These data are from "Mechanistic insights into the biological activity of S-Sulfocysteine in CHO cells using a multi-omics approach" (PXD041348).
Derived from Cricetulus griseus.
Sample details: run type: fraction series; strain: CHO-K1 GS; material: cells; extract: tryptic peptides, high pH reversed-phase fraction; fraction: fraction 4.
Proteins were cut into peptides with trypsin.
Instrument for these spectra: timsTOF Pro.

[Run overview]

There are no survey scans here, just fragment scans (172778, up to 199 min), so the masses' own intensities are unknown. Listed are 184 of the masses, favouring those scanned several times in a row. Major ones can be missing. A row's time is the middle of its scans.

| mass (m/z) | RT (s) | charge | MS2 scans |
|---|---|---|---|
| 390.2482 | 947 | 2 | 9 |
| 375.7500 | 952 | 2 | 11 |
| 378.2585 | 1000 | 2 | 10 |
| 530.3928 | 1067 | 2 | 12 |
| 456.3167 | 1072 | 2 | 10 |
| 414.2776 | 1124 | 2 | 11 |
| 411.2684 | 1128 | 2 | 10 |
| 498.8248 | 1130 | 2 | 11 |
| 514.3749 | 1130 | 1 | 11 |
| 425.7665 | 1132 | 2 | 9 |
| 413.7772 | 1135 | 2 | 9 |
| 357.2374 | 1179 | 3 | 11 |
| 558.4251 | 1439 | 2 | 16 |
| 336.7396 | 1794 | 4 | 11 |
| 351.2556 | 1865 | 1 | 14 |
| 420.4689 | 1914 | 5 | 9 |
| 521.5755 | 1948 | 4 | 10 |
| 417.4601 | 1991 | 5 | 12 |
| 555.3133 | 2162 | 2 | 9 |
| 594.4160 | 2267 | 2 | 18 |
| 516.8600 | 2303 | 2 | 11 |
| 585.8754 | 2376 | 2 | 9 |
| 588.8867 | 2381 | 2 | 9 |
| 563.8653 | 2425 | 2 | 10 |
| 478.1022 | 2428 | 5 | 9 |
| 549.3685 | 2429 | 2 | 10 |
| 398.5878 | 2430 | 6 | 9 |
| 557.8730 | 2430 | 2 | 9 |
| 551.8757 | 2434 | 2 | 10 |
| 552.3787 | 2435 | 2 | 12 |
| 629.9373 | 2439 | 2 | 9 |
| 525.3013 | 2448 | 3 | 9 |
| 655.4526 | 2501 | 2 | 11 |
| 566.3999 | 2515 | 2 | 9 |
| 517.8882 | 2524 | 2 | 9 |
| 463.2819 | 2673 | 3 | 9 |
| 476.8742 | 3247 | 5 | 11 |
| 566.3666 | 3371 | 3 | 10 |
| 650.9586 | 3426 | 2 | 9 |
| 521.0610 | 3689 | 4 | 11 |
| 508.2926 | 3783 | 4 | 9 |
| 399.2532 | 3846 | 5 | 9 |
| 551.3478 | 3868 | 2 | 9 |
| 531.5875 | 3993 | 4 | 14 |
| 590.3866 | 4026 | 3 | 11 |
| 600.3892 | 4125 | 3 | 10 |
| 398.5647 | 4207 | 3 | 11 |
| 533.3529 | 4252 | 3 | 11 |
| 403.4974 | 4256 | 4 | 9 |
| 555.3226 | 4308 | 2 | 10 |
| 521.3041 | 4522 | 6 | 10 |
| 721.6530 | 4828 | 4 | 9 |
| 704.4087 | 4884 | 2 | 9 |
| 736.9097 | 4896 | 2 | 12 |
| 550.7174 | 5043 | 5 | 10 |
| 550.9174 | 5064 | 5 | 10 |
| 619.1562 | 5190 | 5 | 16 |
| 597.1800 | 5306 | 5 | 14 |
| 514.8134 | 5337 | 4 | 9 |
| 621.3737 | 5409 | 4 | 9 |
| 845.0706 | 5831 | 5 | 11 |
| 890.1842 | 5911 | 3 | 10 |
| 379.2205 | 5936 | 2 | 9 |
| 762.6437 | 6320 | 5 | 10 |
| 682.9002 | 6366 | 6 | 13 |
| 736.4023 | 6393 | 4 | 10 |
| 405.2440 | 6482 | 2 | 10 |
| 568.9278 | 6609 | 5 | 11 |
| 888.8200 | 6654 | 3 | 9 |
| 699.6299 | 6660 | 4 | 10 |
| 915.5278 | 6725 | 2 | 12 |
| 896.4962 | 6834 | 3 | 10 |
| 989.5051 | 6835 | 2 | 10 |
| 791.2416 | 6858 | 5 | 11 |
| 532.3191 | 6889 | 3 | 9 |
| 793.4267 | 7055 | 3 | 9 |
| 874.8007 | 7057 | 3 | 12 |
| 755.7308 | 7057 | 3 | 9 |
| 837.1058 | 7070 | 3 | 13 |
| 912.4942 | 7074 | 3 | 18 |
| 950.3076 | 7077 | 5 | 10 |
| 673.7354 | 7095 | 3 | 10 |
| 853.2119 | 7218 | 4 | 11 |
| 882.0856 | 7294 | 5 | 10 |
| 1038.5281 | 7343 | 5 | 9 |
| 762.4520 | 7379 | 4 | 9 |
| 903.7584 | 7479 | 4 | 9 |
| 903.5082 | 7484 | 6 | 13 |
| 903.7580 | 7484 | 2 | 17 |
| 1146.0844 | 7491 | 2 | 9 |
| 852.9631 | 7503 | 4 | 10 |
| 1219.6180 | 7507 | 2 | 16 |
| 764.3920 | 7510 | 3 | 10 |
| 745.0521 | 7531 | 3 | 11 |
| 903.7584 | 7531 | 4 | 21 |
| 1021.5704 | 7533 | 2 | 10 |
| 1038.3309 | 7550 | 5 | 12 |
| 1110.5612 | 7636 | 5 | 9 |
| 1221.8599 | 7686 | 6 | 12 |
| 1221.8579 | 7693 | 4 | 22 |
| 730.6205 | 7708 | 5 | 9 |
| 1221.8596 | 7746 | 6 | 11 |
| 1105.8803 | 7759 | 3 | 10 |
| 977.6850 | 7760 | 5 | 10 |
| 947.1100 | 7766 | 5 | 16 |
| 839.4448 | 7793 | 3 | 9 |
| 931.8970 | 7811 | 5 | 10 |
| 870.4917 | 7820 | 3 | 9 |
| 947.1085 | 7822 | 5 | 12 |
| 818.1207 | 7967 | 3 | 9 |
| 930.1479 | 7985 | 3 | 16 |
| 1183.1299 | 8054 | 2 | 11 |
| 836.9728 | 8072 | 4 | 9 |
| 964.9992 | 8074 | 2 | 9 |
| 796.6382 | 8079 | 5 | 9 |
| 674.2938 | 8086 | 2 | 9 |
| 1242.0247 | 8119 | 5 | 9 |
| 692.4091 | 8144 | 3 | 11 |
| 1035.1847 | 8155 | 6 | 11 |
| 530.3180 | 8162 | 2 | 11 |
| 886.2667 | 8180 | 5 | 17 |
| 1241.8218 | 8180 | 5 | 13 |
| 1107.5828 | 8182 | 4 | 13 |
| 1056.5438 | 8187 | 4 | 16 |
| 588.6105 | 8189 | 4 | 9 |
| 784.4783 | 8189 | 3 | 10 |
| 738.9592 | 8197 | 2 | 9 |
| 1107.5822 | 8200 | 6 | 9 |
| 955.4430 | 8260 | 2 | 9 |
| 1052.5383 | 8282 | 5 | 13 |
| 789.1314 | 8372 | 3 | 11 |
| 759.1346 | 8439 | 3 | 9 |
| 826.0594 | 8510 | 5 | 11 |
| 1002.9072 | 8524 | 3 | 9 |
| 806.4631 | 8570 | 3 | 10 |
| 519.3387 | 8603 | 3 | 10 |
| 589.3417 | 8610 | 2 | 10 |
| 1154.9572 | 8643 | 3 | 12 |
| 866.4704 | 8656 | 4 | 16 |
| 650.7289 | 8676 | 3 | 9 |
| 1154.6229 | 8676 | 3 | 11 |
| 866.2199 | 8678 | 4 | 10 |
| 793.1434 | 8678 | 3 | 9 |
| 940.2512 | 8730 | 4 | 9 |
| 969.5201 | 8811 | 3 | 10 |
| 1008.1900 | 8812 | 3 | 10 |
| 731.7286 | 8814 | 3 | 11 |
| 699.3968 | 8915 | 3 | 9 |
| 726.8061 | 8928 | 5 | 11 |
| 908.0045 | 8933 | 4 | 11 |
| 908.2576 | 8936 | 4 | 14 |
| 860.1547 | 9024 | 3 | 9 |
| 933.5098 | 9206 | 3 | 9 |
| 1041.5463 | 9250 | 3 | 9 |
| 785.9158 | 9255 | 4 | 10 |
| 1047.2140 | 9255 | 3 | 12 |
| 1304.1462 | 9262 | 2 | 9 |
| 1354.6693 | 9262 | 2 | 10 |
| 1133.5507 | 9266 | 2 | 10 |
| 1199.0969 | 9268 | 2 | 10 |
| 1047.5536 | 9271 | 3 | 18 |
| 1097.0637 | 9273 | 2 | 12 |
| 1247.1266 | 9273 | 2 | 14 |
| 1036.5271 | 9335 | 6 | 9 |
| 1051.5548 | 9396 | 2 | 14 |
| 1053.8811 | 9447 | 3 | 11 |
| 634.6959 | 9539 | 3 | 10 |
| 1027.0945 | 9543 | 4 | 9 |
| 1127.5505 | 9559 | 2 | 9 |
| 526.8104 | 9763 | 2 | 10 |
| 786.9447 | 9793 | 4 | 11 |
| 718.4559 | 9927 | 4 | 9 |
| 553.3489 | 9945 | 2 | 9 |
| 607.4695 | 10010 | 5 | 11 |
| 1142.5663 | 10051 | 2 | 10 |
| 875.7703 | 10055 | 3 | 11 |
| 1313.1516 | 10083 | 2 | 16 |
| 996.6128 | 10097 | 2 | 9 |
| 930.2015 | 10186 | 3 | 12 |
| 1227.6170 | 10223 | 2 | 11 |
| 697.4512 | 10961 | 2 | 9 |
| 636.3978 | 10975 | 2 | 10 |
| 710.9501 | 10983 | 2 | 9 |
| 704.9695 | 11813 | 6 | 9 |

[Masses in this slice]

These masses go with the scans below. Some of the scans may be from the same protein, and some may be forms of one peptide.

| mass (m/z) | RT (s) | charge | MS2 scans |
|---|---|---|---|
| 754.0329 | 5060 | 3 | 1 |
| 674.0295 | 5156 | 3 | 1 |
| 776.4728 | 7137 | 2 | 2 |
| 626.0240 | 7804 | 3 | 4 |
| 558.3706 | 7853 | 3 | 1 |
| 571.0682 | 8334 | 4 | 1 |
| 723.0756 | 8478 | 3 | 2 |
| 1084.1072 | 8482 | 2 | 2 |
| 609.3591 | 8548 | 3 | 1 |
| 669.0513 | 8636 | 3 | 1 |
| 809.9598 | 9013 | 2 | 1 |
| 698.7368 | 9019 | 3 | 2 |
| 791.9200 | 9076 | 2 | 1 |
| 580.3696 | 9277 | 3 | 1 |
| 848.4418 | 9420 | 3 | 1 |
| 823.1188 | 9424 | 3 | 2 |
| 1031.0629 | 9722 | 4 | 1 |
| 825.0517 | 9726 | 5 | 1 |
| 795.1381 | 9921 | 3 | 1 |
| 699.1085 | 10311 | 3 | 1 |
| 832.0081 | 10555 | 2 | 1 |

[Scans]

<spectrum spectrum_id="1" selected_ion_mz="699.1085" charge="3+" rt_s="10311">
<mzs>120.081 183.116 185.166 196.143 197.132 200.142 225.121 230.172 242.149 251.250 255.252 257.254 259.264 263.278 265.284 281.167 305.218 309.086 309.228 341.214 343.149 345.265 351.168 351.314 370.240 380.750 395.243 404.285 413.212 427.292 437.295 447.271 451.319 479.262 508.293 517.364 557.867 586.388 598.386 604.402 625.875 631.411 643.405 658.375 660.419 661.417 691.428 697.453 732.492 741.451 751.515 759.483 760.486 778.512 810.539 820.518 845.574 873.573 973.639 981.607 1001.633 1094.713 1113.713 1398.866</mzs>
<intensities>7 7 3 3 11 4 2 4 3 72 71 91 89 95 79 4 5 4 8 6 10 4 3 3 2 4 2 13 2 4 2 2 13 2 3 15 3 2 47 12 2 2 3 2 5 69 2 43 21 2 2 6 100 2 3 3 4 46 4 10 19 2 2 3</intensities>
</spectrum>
Matched peaks:
* 451.32 = y1 +K(tmtpro)
* 598.39 = y2 +F
* 697.45 = y3 +V
* 810.54 = y4 +I
* 981.61 = y6 +GN
* 404.29 = b1 +(tmtpro)-V
* 517.36 = b2 +I
* 604.40 = b3 +S
* 661.42 = b4 +G
* 760.49 = b5 +V
* 873.57 = b6 +L
* 1001.63 = b7 +Q
* 1398.87 = b11
* 586.39 = b3-H2O
* 643.41 = b4-H2O
* 732.49 = a5
* 845.57 = a6
* 973.64 = a7
* 413.21 = internal-QLGN
* 120.08 = Imm-F
Peptide: (tmtpro)-VISGVLQLGNIVFK(tmtpro)
Est. probability: 0.99
Also possible: none in contention
Source protein: Myosin-9 (Myh9, A0A3L7I2J9)

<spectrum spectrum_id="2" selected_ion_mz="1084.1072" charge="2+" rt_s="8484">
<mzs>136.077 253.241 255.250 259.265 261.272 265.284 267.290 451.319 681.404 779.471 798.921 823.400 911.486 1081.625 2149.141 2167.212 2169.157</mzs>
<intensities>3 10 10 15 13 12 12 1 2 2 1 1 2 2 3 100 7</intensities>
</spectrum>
Matched peaks:
* 451.32 = y1 +K(tmtpro)
* 779.47 = y4 +WAA
* 2167.21 = p
Peptide: (tmtpro)-FINNPLAQADWAAK(tmtpro)
Est. probability: 0.60
Also possible: another sequence or form (confidence 0.40)
Source protein: Myosin-9 (Myh9, A0A3L7I2J9), if the peptide is right

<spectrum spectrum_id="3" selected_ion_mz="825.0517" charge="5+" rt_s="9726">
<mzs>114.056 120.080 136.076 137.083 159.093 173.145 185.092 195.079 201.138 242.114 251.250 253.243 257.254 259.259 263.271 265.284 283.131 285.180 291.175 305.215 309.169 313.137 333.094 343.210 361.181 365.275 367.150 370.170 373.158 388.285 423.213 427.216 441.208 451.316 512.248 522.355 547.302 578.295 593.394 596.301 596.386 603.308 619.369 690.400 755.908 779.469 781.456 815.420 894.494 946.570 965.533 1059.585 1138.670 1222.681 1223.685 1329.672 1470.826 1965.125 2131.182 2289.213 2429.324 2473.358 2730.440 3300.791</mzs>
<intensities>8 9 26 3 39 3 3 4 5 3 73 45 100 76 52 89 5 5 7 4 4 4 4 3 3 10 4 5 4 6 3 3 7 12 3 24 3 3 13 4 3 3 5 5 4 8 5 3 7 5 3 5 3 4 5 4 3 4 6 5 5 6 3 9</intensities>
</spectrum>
Matched peaks:
* 451.32 = y1 +K(tmtpro)
* 522.36 = y2 +A
* 593.39 = y3 +A
* 779.47 = y4 +W
* 894.49 = y5 +D
* 965.53 = y6 +A
* 547.30 = y7(2+) +Q
* 114.06 = b1 +(ac)-A
* 242.11 = b2 +Q
* 370.17 = b3 +Q
* 441.21 = b4 +A
* 512.25 = b5 +A
* 1059.59 = b7 +DK(tmtpro)
* 1470.83 = y11-H2O
* 603.31 = b8-NH3(2+)
* 2730.44 = b18-NH3
* 596.30 = internal-PLAQAD
* 619.37 = internal-ADK(tmtpro)
* 120.08 = Imm-F
* 136.08 = Imm-Y
* 159.09 = Imm-W
* 305.22 = intact tag
Peptide: (ac)-AQQAADK(tmtpro)YLYVDK(tmtpro)NFINNPLAQADWAAK(tmtpro)
Est. probability: 0.90
Also possible: none in contention
Source protein: Myosin-9 (Myh9, A0A3L7I2J9)

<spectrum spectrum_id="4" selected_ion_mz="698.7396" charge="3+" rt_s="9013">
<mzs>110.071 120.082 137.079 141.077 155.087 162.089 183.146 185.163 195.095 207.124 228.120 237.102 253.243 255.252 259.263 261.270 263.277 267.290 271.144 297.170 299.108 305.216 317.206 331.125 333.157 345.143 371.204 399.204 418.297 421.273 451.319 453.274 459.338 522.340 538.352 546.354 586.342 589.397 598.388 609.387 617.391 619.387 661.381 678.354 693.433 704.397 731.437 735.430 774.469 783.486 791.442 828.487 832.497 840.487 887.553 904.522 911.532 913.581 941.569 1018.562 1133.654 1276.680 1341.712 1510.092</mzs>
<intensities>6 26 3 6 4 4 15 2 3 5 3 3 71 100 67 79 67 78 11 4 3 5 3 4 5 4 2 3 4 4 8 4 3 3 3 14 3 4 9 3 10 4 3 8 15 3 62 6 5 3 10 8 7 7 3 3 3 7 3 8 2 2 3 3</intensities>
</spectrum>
Matched peaks:
* 451.32 = y1 +K(tmtpro)
* 840.49 = y5
* 911.53 = y6 +A
* 418.30 = b1 +(tmtpro)-L
* 546.35 = b2 +Q
* 617.39 = b3 +A
* 731.44 = b4 +N
* 828.49 = b5 +P
* 941.57 = b6 +I
* 589.40 = a3
* 913.58 = a6
* 120.08 = Imm-F
* 305.22 = intact tag
Peptide: (tmtpro)-LQANPILEAFGNAK(tmtpro)
Est. probability: 0.99
Also possible: none in contention
Source protein: Myosin-9 (Myh9, A0A3L7I2J9)

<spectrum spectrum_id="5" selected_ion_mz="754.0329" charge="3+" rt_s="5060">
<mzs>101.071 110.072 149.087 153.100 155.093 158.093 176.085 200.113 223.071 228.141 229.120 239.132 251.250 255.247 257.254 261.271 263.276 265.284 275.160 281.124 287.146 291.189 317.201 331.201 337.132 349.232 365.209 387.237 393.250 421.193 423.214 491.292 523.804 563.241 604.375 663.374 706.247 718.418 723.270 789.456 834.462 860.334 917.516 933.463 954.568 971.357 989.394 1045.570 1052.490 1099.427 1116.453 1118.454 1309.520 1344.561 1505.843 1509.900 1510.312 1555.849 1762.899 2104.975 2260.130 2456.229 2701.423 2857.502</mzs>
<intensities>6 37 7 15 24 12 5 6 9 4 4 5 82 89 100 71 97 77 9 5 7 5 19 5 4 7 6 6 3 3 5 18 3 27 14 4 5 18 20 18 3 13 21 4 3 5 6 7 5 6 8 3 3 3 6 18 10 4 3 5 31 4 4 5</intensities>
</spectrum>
Matched peaks:
* 563.24 = y4
* 723.27 = y5 +C(cam)
* 860.33 = y6 +H
* 1116.45 = y8 +QQ
* 491.29 = b1 +(tmtpro)-W
* 604.38 = b2 +L
* 718.42 = b3 +N
* 789.46 = b4 +A
* 917.52 = b5 +Q
* 1045.57 = b6 +Q
* 158.09 = y1-NH3
* 706.25 = y5-NH3
* 971.36 = y7-NH3
* 1099.43 = y8-NH3
* 101.07 = Imm-Q
* 110.07 = Imm-H
Peptide: (tmtpro)-WLNAQQVQQHC(cam)PMC(cam)R
Est. probability: 0.99
Also possible: none in contention
Source protein: Anaphase-promoting complex subunit 11 (Anapc11, A0A3L7H9X5)

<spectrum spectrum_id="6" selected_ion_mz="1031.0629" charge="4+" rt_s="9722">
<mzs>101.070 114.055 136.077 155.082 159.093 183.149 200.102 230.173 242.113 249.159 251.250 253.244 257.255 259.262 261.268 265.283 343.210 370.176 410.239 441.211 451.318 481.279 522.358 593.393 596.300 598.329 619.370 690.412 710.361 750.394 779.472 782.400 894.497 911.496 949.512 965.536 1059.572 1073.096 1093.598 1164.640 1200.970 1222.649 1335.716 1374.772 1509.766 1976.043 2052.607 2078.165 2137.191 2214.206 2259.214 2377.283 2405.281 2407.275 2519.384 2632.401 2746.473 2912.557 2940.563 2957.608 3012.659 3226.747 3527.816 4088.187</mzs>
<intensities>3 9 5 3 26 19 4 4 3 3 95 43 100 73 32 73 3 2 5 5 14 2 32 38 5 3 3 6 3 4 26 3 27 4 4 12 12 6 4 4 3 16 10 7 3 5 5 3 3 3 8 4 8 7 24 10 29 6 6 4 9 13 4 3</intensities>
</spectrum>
Same neutral mass as scan 3, at another charge and at about the same time. Recurring here: scan 3's b4, b7, y1, y2, y3, y4, y5 and y6.
Matched peaks:
* 451.32 = y1 +K(tmtpro)
* 522.36 = y2 +A
* 593.39 = y3 +A
* 779.47 = y4 +W
* 894.50 = y5 +D
* 965.54 = y6 +A
* 1093.60 = y7 +Q
* 1164.64 = y8 +A
* 1374.77 = y10 +PL
* 114.06 = b1 +(ac)-A
* 242.11 = b2 +Q
* 370.18 = b3 +Q
* 441.21 = b4 +A
* 1059.57 = b7 +ADK(tmtpro)
* 1222.65 = b8 +Y
* 1335.72 = b9 +L
* 1073.10 = b13(2+)
* 2259.21 = b14 +N
* 2519.38 = b16 +FI
* 2957.61 = b20
* 2940.56 = b20-NH3
* 410.24 = internal-PLAQ
* 481.28 = internal-PLAQA
* 596.30 = internal-PLAQAD
* 619.37 = internal-ADK(tmtpro)
* 690.41 = internal-AADK(tmtpro)
* 101.07 = Imm-Q
* 136.08 = Imm-Y
* 159.09 = Imm-W
Peptide: (ac)-AQQAADK(tmtpro)YLYVDK(tmtpro)NFINNPLAQADWAAK(tmtpro)
Est. probability: 0.99
Also possible: none in contention
Source protein: Myosin-9 (Myh9, A0A3L7I2J9)

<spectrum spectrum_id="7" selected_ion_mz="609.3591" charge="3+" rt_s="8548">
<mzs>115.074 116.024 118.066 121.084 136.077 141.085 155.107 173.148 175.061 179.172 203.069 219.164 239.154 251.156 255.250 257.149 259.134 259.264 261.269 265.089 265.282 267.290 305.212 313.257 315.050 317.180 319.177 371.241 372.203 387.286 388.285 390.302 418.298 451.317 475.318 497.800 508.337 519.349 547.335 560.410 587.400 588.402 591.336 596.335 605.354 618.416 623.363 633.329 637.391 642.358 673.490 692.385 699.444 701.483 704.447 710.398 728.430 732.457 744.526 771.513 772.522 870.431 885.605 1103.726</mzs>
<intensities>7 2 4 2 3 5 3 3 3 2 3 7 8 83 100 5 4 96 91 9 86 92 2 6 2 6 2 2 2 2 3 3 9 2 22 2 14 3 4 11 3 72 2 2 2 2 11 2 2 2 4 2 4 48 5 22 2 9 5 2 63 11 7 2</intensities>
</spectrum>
Matched peaks:
* 451.32 = y1 +K(tmtpro)
* 508.34 = y2 +G
* 623.36 = y3 +D
* 710.40 = y4 +S
* 870.43 = y5 +C(cam)
* 418.30 = b1 +(tmtpro)-L
* 475.32 = b2 +G
* 588.40 = b3 +L
* 701.48 = b4 +L
* 772.52 = b5 +A
* 885.61 = b6 +L
* 605.35 = y3-H2O
* 692.39 = y4-H2O
* 390.30 = a1
* 560.41 = a3
* 673.49 = a4
* 744.53 = a5
* 305.21 = intact tag
Peptide: (tmtpro)-LGLLALAC(cam)SDGK(tmtpro)
Est. probability: 0.99
Also possible: none in contention
Source protein: General transcription factor 3C polypeptide 2 (I79_002580, G3GXT7)

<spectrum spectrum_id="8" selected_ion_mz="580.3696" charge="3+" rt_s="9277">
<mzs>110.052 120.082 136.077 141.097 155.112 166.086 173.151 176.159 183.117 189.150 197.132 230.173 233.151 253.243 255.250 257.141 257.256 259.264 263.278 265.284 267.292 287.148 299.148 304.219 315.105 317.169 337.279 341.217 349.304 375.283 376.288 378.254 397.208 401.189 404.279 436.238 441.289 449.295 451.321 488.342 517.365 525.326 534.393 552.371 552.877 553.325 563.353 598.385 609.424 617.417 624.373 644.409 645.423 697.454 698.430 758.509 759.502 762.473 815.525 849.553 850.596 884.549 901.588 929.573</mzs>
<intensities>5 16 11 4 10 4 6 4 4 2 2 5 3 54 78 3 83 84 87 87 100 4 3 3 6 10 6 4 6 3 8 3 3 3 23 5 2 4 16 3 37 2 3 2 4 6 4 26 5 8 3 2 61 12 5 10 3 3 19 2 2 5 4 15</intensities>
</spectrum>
Compared with scan 1, the neutral mass is about 356.22 Da lighter. Shared peaks include scan 1's b1, b2, y1, y2 and y3. Shifted by that mass: that scan's b7 to 645.42 (b3 here).
Matched peaks:
* 451.32 = y1 +K(tmtpro)
* 598.39 = y2 +F
* 697.45 = y3 +V
* 404.28 = b1 +(tmtpro)-V
* 517.37 = b2 +L
* 645.42 = b3 +Q
* 758.51 = b4 +L
* 815.53 = b5 +G
* 929.57 = b6 +N
* 376.29 = a1
* 120.08 = Imm-F
Peptide: (tmtpro)-VLQLGNIVFK(tmtpro)
Est. probability: 0.99
Also possible: none in contention
Source protein: Myosin-9 (Myh9, A0A3L7I2J9)

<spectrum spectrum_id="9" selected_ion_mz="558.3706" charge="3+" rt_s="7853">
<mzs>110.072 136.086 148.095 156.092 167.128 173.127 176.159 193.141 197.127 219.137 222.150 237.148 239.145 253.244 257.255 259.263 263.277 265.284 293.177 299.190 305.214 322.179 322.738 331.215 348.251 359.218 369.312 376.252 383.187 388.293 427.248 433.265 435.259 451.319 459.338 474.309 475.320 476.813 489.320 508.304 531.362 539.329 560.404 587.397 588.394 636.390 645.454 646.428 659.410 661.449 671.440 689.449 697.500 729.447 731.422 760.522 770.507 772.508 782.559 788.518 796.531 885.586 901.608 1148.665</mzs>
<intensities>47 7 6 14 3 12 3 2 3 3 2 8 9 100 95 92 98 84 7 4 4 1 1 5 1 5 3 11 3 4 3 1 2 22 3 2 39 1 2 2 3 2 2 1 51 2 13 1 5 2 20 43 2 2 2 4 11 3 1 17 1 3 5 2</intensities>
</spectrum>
Matched peaks:
* 451.32 = y1 +K(tmtpro)
* 659.41 = y3 +AH
* 772.51 = y4 +L
* 885.59 = y5 +L
* 376.25 = b1 +(tmtpro)-A
* 475.32 = b2 +V
* 588.39 = b3 +L
* 689.45 = b4 +T
* 788.52 = b5 +V
* 901.61 = b6 +L
* 671.44 = b4-H2O
* 770.51 = b5-H2O
* 348.25 = a1
* 560.40 = a3
* 760.52 = a5
* 110.07 = Imm-H
* 305.21 = intact tag
Peptide: (tmtpro)-AVLTVLLAHK(tmtpro)
Est. probability: 0.99
Also possible: none in contention
Source protein: Nuclear-interacting partner of ALK (Zc3hc1, G3GZ63)

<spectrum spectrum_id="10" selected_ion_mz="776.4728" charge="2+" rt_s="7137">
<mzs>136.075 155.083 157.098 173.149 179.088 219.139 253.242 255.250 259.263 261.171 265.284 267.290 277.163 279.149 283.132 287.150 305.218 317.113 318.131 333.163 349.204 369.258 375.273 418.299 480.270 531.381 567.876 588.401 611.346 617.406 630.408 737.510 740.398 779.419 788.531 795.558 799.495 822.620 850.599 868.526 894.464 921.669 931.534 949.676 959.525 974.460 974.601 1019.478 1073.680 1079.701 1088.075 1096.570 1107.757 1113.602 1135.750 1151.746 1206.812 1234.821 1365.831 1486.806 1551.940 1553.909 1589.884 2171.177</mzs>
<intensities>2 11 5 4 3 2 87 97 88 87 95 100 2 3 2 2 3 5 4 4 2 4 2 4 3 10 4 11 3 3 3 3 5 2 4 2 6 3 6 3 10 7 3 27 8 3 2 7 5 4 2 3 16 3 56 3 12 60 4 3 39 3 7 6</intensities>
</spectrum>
Matched peaks:
* 318.13 = y3 +PSD
* 737.51 = b1 +(tmtpro)-K(tmtpro)
* 850.60 = b2 +L
* 949.68 = b3 +V
* 1135.75 = b4 +W
* 1234.82 = b5 +V
* 822.62 = a2
* 921.67 = a3
* 1107.76 = a4
* 1551.94 = p
* 305.22 = intact tag
Peptide: (tmtpro)-K(tmtpro)LVWVPSD
Est. probability: 0.90
Also possible: none in contention
Source protein: Myosin-9 (Myh9, A0A3L7I2J9)

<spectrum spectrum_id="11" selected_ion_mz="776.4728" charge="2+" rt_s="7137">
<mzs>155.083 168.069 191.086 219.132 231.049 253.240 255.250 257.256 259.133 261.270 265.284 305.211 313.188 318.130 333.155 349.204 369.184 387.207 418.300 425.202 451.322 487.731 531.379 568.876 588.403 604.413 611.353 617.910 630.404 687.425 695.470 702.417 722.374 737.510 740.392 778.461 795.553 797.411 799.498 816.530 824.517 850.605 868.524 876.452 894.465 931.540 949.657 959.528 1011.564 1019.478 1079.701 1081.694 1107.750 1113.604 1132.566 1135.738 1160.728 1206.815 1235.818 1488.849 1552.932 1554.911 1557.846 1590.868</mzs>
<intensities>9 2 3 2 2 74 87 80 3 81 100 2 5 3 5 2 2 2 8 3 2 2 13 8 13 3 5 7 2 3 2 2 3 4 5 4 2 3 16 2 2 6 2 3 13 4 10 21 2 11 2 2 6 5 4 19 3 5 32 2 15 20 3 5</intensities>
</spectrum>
Matched peaks:
* 318.13 = y3 +PSD
* 737.51 = b1 +(tmtpro)-K(tmtpro)
* 850.61 = b2 +L
* 949.66 = b3 +V
* 1135.74 = b4 +W
* 617.91 = b5(2+) +V
* 797.41 = y7-H2O
* 1107.75 = a4
* 305.21 = intact tag
Peptide: (tmtpro)-K(tmtpro)LVWVPSD
Est. probability: 0.30
Also possible: another sequence or form (confidence 0.70)
Source protein: Myosin-9 (Myh9, A0A3L7I2J9), if the peptide is right

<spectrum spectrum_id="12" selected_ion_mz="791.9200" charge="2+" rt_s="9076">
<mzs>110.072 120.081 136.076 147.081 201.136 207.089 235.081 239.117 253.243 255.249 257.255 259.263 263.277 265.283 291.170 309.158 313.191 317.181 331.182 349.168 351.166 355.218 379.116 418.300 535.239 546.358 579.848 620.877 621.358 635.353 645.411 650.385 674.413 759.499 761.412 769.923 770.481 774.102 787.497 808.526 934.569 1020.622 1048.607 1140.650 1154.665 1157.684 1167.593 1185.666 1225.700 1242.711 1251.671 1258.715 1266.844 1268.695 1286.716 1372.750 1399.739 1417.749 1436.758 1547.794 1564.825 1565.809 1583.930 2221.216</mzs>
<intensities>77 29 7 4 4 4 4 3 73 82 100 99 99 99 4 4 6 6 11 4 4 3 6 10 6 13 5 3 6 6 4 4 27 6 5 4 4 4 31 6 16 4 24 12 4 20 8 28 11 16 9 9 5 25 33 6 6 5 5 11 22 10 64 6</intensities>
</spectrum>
Matched peaks:
* 535.24 = y4
* 418.30 = b1 +(tmtpro)-L
* 546.36 = b2 +Q
* 674.41 = b3 +Q
* 787.50 = b4 +L
* 934.57 = b5 +F
* 1048.61 = b6 +N
* 1185.67 = b7 +H
* 1286.72 = b8 +T
* 1417.75 = b9 +M
* 770.48 = b4-NH3
* 1268.70 = b8-H2O
* 635.35 = b8-NH3(2+)
* 1399.74 = b9-H2O
* 759.50 = a4
* 1258.72 = a8
* 110.07 = Imm-H
* 120.08 = Imm-F
Peptide: (tmtpro)-LQQLFNHTMF
Est. probability: 0.99
Also possible: none in contention
Source protein: Myosin-9 (Myh9, A0A3L7I2J9)

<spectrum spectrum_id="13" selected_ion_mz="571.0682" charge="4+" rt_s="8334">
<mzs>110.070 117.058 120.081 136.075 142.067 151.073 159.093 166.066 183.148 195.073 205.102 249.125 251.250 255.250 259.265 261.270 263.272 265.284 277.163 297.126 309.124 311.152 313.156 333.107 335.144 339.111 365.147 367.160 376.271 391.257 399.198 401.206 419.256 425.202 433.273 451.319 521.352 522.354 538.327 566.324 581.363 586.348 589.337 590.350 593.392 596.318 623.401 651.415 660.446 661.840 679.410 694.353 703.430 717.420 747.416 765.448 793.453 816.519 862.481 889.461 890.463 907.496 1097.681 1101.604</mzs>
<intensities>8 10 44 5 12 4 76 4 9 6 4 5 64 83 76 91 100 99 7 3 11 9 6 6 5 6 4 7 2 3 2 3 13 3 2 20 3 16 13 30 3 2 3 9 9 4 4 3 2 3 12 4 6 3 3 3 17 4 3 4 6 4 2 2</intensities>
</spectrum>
Compared with scan 3, the neutral mass is about 1839.98 Da lighter. Shared peaks include scan 3's y1, y2 and y3.
Matched peaks:
* 451.32 = y1 +K(tmtpro)
* 522.35 = y2 +A
* 593.39 = y3 +A
* 419.26 = b1 +(tmtpro)-N
* 566.32 = b2 +F
* 679.41 = b3 +I
* 793.45 = b4 +N
* 907.50 = b5 +N
* 890.46 = b5-NH3
* 391.26 = a1
* 538.33 = a2
* 651.42 = a3
* 120.08 = Imm-F
* 159.09 = Imm-W
Peptide: (tmtpro)-NFINNPLAQADWAAK(tmtpro)
Est. probability: 0.99
Also possible: none in contention
Source protein: Myosin-9 (Myh9, A0A3L7I2J9)

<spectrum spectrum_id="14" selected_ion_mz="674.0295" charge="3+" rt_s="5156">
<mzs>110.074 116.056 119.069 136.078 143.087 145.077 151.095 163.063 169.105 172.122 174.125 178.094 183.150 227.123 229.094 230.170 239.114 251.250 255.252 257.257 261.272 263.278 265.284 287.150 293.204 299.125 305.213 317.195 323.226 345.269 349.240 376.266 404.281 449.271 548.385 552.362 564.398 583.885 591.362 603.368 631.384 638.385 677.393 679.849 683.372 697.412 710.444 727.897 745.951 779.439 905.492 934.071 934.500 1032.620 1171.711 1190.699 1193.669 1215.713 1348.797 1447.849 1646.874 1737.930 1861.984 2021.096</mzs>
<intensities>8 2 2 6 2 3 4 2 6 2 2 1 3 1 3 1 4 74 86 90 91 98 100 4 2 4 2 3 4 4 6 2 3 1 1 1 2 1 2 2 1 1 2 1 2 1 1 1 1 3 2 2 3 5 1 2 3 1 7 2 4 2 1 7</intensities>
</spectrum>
Matched peaks: none
Peptide: unidentified

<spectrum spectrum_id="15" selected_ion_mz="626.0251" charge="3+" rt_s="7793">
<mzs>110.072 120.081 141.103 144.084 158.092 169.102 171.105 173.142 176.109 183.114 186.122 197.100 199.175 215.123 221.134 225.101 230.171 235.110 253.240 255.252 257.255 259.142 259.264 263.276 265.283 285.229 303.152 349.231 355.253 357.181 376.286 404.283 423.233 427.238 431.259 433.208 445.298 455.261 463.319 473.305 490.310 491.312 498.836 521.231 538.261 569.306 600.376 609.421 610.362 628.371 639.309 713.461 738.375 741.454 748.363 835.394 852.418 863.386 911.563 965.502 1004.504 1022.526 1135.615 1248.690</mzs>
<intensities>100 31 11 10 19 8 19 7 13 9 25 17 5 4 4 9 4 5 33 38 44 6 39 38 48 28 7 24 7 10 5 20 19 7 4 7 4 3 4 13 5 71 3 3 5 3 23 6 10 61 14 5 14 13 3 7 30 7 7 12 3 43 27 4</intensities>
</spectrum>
Matched peaks:
* 423.23 = y3 +FTR
* 538.26 = y4 +D
* 639.31 = y5 +T
* 738.38 = y6 +V
* 852.42 = y7 +N
* 965.50 = y8 +I
* 1022.53 = y9 +G
* 1135.62 = y10 +L
* 1248.69 = y11 +L
* 404.28 = b1 +(tmtpro)-V
* 491.31 = b2 +S
* 628.37 = b3 +H
* 741.45 = b4 +L
* 911.56 = b6 +LG
* 158.09 = y1-NH3
* 259.14 = y2-NH3
* 521.23 = y4-NH3
* 835.39 = y7-NH3
* 1004.50 = y9-H2O
* 473.31 = b2-H2O
* 610.36 = b3-H2O
* 376.29 = a1
* 463.32 = a2
* 600.38 = a3
* 713.46 = a4
* 110.07 = Imm-H
* 120.08 = Imm-F
Peptide: (tmtpro)-VSHLLGINVTDFTR
Est. probability: 0.99
Also possible: none in contention
Source protein: Myosin-9 (Myh9, A0A3L7I2J9)

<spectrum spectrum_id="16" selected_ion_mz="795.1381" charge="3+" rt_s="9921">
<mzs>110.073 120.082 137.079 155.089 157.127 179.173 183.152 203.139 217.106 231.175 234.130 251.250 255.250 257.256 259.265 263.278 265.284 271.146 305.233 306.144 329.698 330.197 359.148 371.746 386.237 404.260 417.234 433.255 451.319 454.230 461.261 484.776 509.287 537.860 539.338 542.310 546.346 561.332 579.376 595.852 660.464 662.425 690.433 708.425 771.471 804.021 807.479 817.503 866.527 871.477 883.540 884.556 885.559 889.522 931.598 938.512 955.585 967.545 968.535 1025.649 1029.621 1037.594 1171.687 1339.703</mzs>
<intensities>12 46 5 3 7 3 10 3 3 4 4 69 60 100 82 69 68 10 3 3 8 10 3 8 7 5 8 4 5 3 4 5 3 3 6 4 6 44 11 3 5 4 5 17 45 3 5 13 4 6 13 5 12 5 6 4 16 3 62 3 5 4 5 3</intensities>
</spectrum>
Matched peaks:
* 451.32 = y1 +K(tmtpro)
* 579.38 = y2 +Q
* 708.43 = y3 +E
* 871.48 = y4 +Y
* 968.54 = y5 +P
* 484.78 = y5(2+)
* 561.33 = b3 +(tmtpro)-QGA
* 771.47 = b5 +PL
* 884.56 = b6 +I
* 955.59 = b7 +A
* 967.55 = y15-NH3(2+)
* 866.53 = b6-H2O
* 1171.69 = b9-H2O
* 306.14 = internal-AFS
* 120.08 = Imm-F
Peptide: (tmtpro)-QGAPLIAFSLLPYEQK(tmtpro)
Est. probability: 0.99
Also possible: none in contention
Source protein: Pre-rRNA-processing protein TSR1 homolog (Tsr1, A0A9J7GF57)

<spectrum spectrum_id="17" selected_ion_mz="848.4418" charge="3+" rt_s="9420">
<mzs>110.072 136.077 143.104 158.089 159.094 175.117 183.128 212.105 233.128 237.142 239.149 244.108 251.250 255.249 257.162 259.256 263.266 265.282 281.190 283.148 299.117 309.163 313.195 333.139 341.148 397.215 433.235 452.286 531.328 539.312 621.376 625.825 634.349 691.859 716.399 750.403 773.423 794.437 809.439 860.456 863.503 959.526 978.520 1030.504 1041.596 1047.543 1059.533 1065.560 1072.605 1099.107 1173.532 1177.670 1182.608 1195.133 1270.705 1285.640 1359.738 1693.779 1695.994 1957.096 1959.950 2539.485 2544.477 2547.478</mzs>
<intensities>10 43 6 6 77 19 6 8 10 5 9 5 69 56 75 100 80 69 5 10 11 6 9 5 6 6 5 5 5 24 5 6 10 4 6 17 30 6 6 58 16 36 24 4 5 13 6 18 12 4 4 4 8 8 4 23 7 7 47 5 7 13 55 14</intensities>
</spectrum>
Matched peaks:
* 175.12 = y1 +R
* 531.33 = y5
* 716.40 = y7 +GQ
* 773.42 = y8 +G
* 860.46 = y9 +S
* 959.53 = y10 +V
* 1072.61 = y11 +L
* 452.29 = b1 +(tmtpro)-F
* 539.31 = b2 +S
* 750.40 = b4 +PN
* 863.50 = b5 +L
* 978.52 = b6 +D
* 1065.56 = b7 +S
* 1285.64 = b9 +YG
* 257.16 = y2-NH3
* 1047.54 = b7-H2O
* 244.11 = internal-GW
* 136.08 = Imm-Y
* 159.09 = Imm-W
Peptide: (tmtpro)-FSPNLDSYGWLVSGGQSGLVR
Est. probability: 0.99
Also possible: none in contention
Source protein: General transcription factor 3C polypeptide 2 (I79_002580, G3GXT7)

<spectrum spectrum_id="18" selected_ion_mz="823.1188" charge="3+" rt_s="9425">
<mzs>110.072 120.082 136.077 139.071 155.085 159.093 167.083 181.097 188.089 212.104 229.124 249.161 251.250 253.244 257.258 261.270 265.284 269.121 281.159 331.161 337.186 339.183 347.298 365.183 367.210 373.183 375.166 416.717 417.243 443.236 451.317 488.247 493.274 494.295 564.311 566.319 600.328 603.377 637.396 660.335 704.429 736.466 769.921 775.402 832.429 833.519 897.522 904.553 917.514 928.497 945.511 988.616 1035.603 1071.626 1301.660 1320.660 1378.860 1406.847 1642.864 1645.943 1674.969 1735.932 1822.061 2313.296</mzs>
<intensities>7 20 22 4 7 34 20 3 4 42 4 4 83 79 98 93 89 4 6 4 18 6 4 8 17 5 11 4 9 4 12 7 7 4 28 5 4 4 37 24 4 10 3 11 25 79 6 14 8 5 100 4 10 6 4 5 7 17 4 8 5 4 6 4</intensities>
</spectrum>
Matched peaks:
* 451.32 = y1 +K(tmtpro)
* 637.40 = y2 +W
* 736.47 = y3 +V
* 833.52 = y4 +P
* 904.55 = y5 +A
* 1035.60 = y6 +M
* 493.27 = b2 +(tmtpro)-GM
* 564.31 = b3 +A
* 775.40 = b5 +PN
* 832.43 = b6 +G
* 945.51 = b7 +L
* 928.50 = b7-NH3
* 1301.66 = b10-H2O
* 917.51 = a7
* 269.12 = internal-PNG
* 375.17 = internal-PNY
* 488.25 = internal-LPNY
* 136.08 = Imm-Y
* 159.09 = Imm-W
Peptide: (tmtpro)-GMAPNGLPNYIMAPVWK(tmtpro)
Est. probability: 0.99
Also possible: none in contention
Source protein: General transcription factor 3C polypeptide 2 (I79_002580, G3GXT7)

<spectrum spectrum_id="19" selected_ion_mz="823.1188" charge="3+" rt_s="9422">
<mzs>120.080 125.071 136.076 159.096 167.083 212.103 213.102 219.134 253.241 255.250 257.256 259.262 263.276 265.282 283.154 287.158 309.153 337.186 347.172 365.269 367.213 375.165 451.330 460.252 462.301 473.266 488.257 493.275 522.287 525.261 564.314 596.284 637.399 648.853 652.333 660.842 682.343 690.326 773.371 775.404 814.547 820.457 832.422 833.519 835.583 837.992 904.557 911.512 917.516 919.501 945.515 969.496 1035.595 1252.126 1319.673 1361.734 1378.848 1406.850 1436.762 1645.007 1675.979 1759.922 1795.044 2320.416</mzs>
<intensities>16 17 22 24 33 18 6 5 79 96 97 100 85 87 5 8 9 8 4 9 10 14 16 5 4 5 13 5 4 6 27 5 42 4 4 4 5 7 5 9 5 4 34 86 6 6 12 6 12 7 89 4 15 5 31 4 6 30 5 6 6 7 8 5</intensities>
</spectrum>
The same precursor as scan 18 and at about the same time. Recurring here: scan 18's b3, b5, b6, b7, y2, y4, y5 and y6.
Matched peaks:
* 637.40 = y2 +WK(tmtpro)
* 833.52 = y4 +PV
* 904.56 = y5 +A
* 1035.60 = y6 +M
* 493.28 = b2 +(tmtpro)-GM
* 564.31 = b3 +A
* 775.40 = b5 +PN
* 832.42 = b6 +G
* 945.52 = b7 +L
* 1319.67 = b10 +PNY
* 917.52 = a7
* 375.17 = internal-PNY
* 690.33 = internal-PNYIMA
* 136.08 = Imm-Y
Peptide: (tmtpro)-GMAPNGLPNYIMAPVWK(tmtpro)
Est. probability: 0.99
Also possible: none in contention
Source protein: General transcription factor 3C polypeptide 2 (I79_002580, G3GXT7)

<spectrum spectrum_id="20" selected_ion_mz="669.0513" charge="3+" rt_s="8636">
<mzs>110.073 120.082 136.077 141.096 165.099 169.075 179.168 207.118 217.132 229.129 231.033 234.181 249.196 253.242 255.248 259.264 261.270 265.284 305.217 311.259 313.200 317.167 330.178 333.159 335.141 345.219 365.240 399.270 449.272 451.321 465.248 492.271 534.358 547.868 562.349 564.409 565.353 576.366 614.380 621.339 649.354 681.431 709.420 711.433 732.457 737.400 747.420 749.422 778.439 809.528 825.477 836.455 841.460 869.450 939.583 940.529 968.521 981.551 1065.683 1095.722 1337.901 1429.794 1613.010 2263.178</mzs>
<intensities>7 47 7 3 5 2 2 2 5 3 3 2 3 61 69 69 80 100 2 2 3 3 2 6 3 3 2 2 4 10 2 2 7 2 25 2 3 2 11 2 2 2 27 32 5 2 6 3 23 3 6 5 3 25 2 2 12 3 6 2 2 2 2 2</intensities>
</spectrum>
Matched peaks:
* 451.32 = y1 +K(tmtpro)
* 614.38 = y2 +Y
* 711.43 = y3 +P
* 825.48 = y4 +N
* 449.27 = b2 +(tmtpro)-SG
* 562.35 = b3 +L
* 709.42 = b4 +F
* 869.45 = b5 +C(cam)
* 968.52 = b6 +V
* 534.36 = a3
* 841.46 = a5
* 940.53 = a6
* 120.08 = Imm-F
* 136.08 = Imm-Y
Peptide: (tmtpro)-SGLFC(cam)VVINPYK(tmtpro)
Est. probability: 0.99
Also possible: none in contention
Source protein: Myosin-9 (Myh9, A0A3L7I2J9)

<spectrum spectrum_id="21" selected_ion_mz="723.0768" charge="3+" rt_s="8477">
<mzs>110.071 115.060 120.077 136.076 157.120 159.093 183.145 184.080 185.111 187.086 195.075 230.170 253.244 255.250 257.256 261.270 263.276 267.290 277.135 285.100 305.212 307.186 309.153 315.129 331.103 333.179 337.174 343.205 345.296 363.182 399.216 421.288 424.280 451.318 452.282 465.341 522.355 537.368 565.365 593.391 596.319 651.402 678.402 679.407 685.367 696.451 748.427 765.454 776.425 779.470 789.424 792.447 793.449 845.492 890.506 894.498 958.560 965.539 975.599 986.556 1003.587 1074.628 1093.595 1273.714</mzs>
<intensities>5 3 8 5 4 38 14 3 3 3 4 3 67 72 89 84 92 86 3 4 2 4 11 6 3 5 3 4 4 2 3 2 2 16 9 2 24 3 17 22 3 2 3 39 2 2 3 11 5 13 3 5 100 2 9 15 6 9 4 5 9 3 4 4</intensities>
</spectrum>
Relative to scan 13, the neutral mass is about 114.04 Da lighter. The peaks in common include scan 13's y1, y2 and y3. Moved by the same mass: that scan's b2 to 452.28 (b1 here), b3 to 565.37 (b2 here), b4 to 679.41 (b3 here), b5 to 793.45 (b4 here).
Matched peaks:
* 451.32 = y1 +K(tmtpro)
* 522.36 = y2 +A
* 593.39 = y3 +A
* 779.47 = y4 +W
* 894.50 = y5 +D
* 965.54 = y6 +A
* 1093.60 = y7 +Q
* 452.28 = b1 +(tmtpro)-F
* 565.37 = b2 +I
* 679.41 = b3 +N
* 793.45 = b4 +N
* 890.51 = b5 +P
* 1003.59 = b6 +L
* 1074.63 = b7 +A
* 1273.71 = b9 +QA
* 776.43 = b4-NH3
* 986.56 = b6-NH3
* 537.37 = a2
* 765.45 = a4
* 315.13 = internal-QAD
* 159.09 = Imm-W
* 305.21 = intact tag
Peptide: (tmtpro)-FINNPLAQADWAAK(tmtpro)
Est. probability: 0.99
Also possible: none in contention
Source protein: Myosin-9 (Myh9, A0A3L7I2J9)

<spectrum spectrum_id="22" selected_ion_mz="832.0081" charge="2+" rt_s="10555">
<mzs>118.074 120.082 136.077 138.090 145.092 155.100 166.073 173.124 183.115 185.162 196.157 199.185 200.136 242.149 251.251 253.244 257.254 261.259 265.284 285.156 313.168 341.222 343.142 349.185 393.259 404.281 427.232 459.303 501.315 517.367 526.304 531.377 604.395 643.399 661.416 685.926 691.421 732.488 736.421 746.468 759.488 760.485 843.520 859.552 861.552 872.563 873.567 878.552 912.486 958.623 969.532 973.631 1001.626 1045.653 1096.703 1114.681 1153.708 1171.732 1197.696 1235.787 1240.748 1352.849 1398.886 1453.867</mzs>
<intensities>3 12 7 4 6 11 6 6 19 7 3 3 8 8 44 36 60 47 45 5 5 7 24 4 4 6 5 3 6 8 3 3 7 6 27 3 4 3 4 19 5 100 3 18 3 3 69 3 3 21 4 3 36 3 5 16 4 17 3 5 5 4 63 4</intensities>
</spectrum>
Against scan 1, the neutral mass is about 432.30 Da lighter. Shared peaks include scan 1's b1, b2, b3, b4, b5, b6 and b7.
Matched peaks:
* 404.28 = b1 +(tmtpro)-V
* 517.37 = b2 +I
* 604.40 = b3 +S
* 661.42 = b4 +G
* 760.49 = b5 +V
* 873.57 = b6 +L
* 1001.63 = b7 +Q
* 1171.73 = b9 +LG
* 1096.70 = b8-H2O
* 732.49 = a5
* 973.63 = a7
* 242.15 = internal-LQ
* 285.16 = internal-LGN
* 120.08 = Imm-F
Peptide: (tmtpro)-VISGVLQLGNIVF
Est. probability: 0.99
Also possible: none in contention
Source protein: Myosin-9 (Myh9, A0A3L7I2J9)

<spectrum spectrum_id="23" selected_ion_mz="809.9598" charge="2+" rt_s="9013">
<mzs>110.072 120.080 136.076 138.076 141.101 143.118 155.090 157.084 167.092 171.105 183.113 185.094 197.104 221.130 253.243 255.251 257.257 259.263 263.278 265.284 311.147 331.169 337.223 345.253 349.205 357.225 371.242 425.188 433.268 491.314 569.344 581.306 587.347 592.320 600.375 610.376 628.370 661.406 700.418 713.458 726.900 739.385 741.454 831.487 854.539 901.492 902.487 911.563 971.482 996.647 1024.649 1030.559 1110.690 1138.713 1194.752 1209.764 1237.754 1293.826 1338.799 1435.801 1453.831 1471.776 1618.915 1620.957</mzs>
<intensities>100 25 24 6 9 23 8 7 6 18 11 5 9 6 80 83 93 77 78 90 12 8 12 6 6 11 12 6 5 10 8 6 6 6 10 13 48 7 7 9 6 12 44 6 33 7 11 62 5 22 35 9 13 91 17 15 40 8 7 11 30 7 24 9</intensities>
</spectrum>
Relative to scan 15, the neutral mass is about 257.15 Da lighter. Recurring here: that scan's b2, b3, b4 and b6.
Matched peaks:
* 491.31 = b2 +(tmtpro)-VS
* 628.37 = b3 +H
* 741.45 = b4 +L
* 854.54 = b5 +L
* 911.56 = b6 +G
* 1024.65 = b7 +I
* 1237.75 = b9 +NV
* 1338.80 = b10 +T
* 1453.83 = b11 +D
* 610.38 = b9-H2O(2+)
* 1435.80 = b11-H2O
* 600.38 = a3
* 713.46 = a4
* 996.65 = a7
* 1209.76 = a9
* 1618.92 = p
* 110.07 = Imm-H
* 120.08 = Imm-F
Peptide: (tmtpro)-VSHLLGINVTDF
Est. probability: 0.99
Also possible: none in contention
Source protein: Myosin-9 (Myh9, A0A3L7I2J9)

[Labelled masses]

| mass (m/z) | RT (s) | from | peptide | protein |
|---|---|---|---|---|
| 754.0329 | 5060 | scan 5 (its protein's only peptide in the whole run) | (tmtpro)-WLNAQQVQQHC(cam)PMC(cam)R | Anapc11 (rests on one peptide) |
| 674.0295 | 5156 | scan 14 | unknown | - |
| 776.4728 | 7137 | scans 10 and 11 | (tmtpro)-K(tmtpro)LVWVPSD | Myh9 |
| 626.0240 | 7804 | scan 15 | (tmtpro)-VSHLLGINVTDFTR | Myh9 |
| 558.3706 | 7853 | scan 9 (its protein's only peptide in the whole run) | (tmtpro)-AVLTVLLAHK(tmtpro) | Zc3hc1 (rests on one peptide) |
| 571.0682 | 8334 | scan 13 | (tmtpro)-NFINNPLAQADWAAK(tmtpro) | Myh9 |
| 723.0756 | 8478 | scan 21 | (tmtpro)-FINNPLAQADWAAK(tmtpro) | Myh9 |
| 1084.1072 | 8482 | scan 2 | (tmtpro)-FINNPLAQADWAAK(tmtpro) (uncertain) | Myh9, if the peptide is right |
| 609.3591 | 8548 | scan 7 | (tmtpro)-LGLLALAC(cam)SDGK(tmtpro) | General transcription factor 3C polypeptide 2 (G3GXT7) |
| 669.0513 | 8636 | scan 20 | (tmtpro)-SGLFC(cam)VVINPYK(tmtpro) | Myh9 |
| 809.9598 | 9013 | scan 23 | (tmtpro)-VSHLLGINVTDF | Myh9 |
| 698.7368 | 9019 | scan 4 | (tmtpro)-LQANPILEAFGNAK(tmtpro) | Myh9 |
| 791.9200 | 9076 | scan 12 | (tmtpro)-LQQLFNHTMF | Myh9 |
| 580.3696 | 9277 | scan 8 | (tmtpro)-VLQLGNIVFK(tmtpro) | Myh9 |
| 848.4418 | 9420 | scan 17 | (tmtpro)-FSPNLDSYGWLVSGGQSGLVR | General transcription factor 3C polypeptide 2 (G3GXT7) |
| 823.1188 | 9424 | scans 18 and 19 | (tmtpro)-GMAPNGLPNYIMAPVWK(tmtpro) | General transcription factor 3C polypeptide 2 (G3GXT7) |
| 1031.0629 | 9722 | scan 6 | (ac)-AQQAADK(tmtpro)YLYVDK(tmtpro)NFINNPLAQADWAAK(tmtpro) | Myh9 |
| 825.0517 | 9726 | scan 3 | (ac)-AQQAADK(tmtpro)YLYVDK(tmtpro)NFINNPLAQADWAAK(tmtpro) | Myh9 |
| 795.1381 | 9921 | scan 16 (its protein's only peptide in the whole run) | (tmtpro)-QGAPLIAFSLLPYEQK(tmtpro) | Tsr1 (rests on one peptide) |
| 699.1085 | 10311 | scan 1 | (tmtpro)-VISGVLQLGNIVFK(tmtpro) | Myh9 |
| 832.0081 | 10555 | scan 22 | (tmtpro)-VISGVLQLGNIVF | Myh9 |

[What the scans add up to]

- Scans 1, 3, 4, 6, 8, 10, 12, 13, 15, 20, 21, 22 and 23: 12 peptides of Myosin-9 (Myh9, A0A3L7I2J9). These scans cover residues 2-37, 114-125, 212-225, 342-355, 374-387 and 476-485 of its 1960 residues. Scans 2 and 11 may belong here too.
- Scans 7, 17, 18 and 19: 3 peptides of General transcription factor 3C polypeptide 2 (I79_002580, G3GXT7). These scans cover residues 333-349, 536-547 and 890-910 of its 959 residues.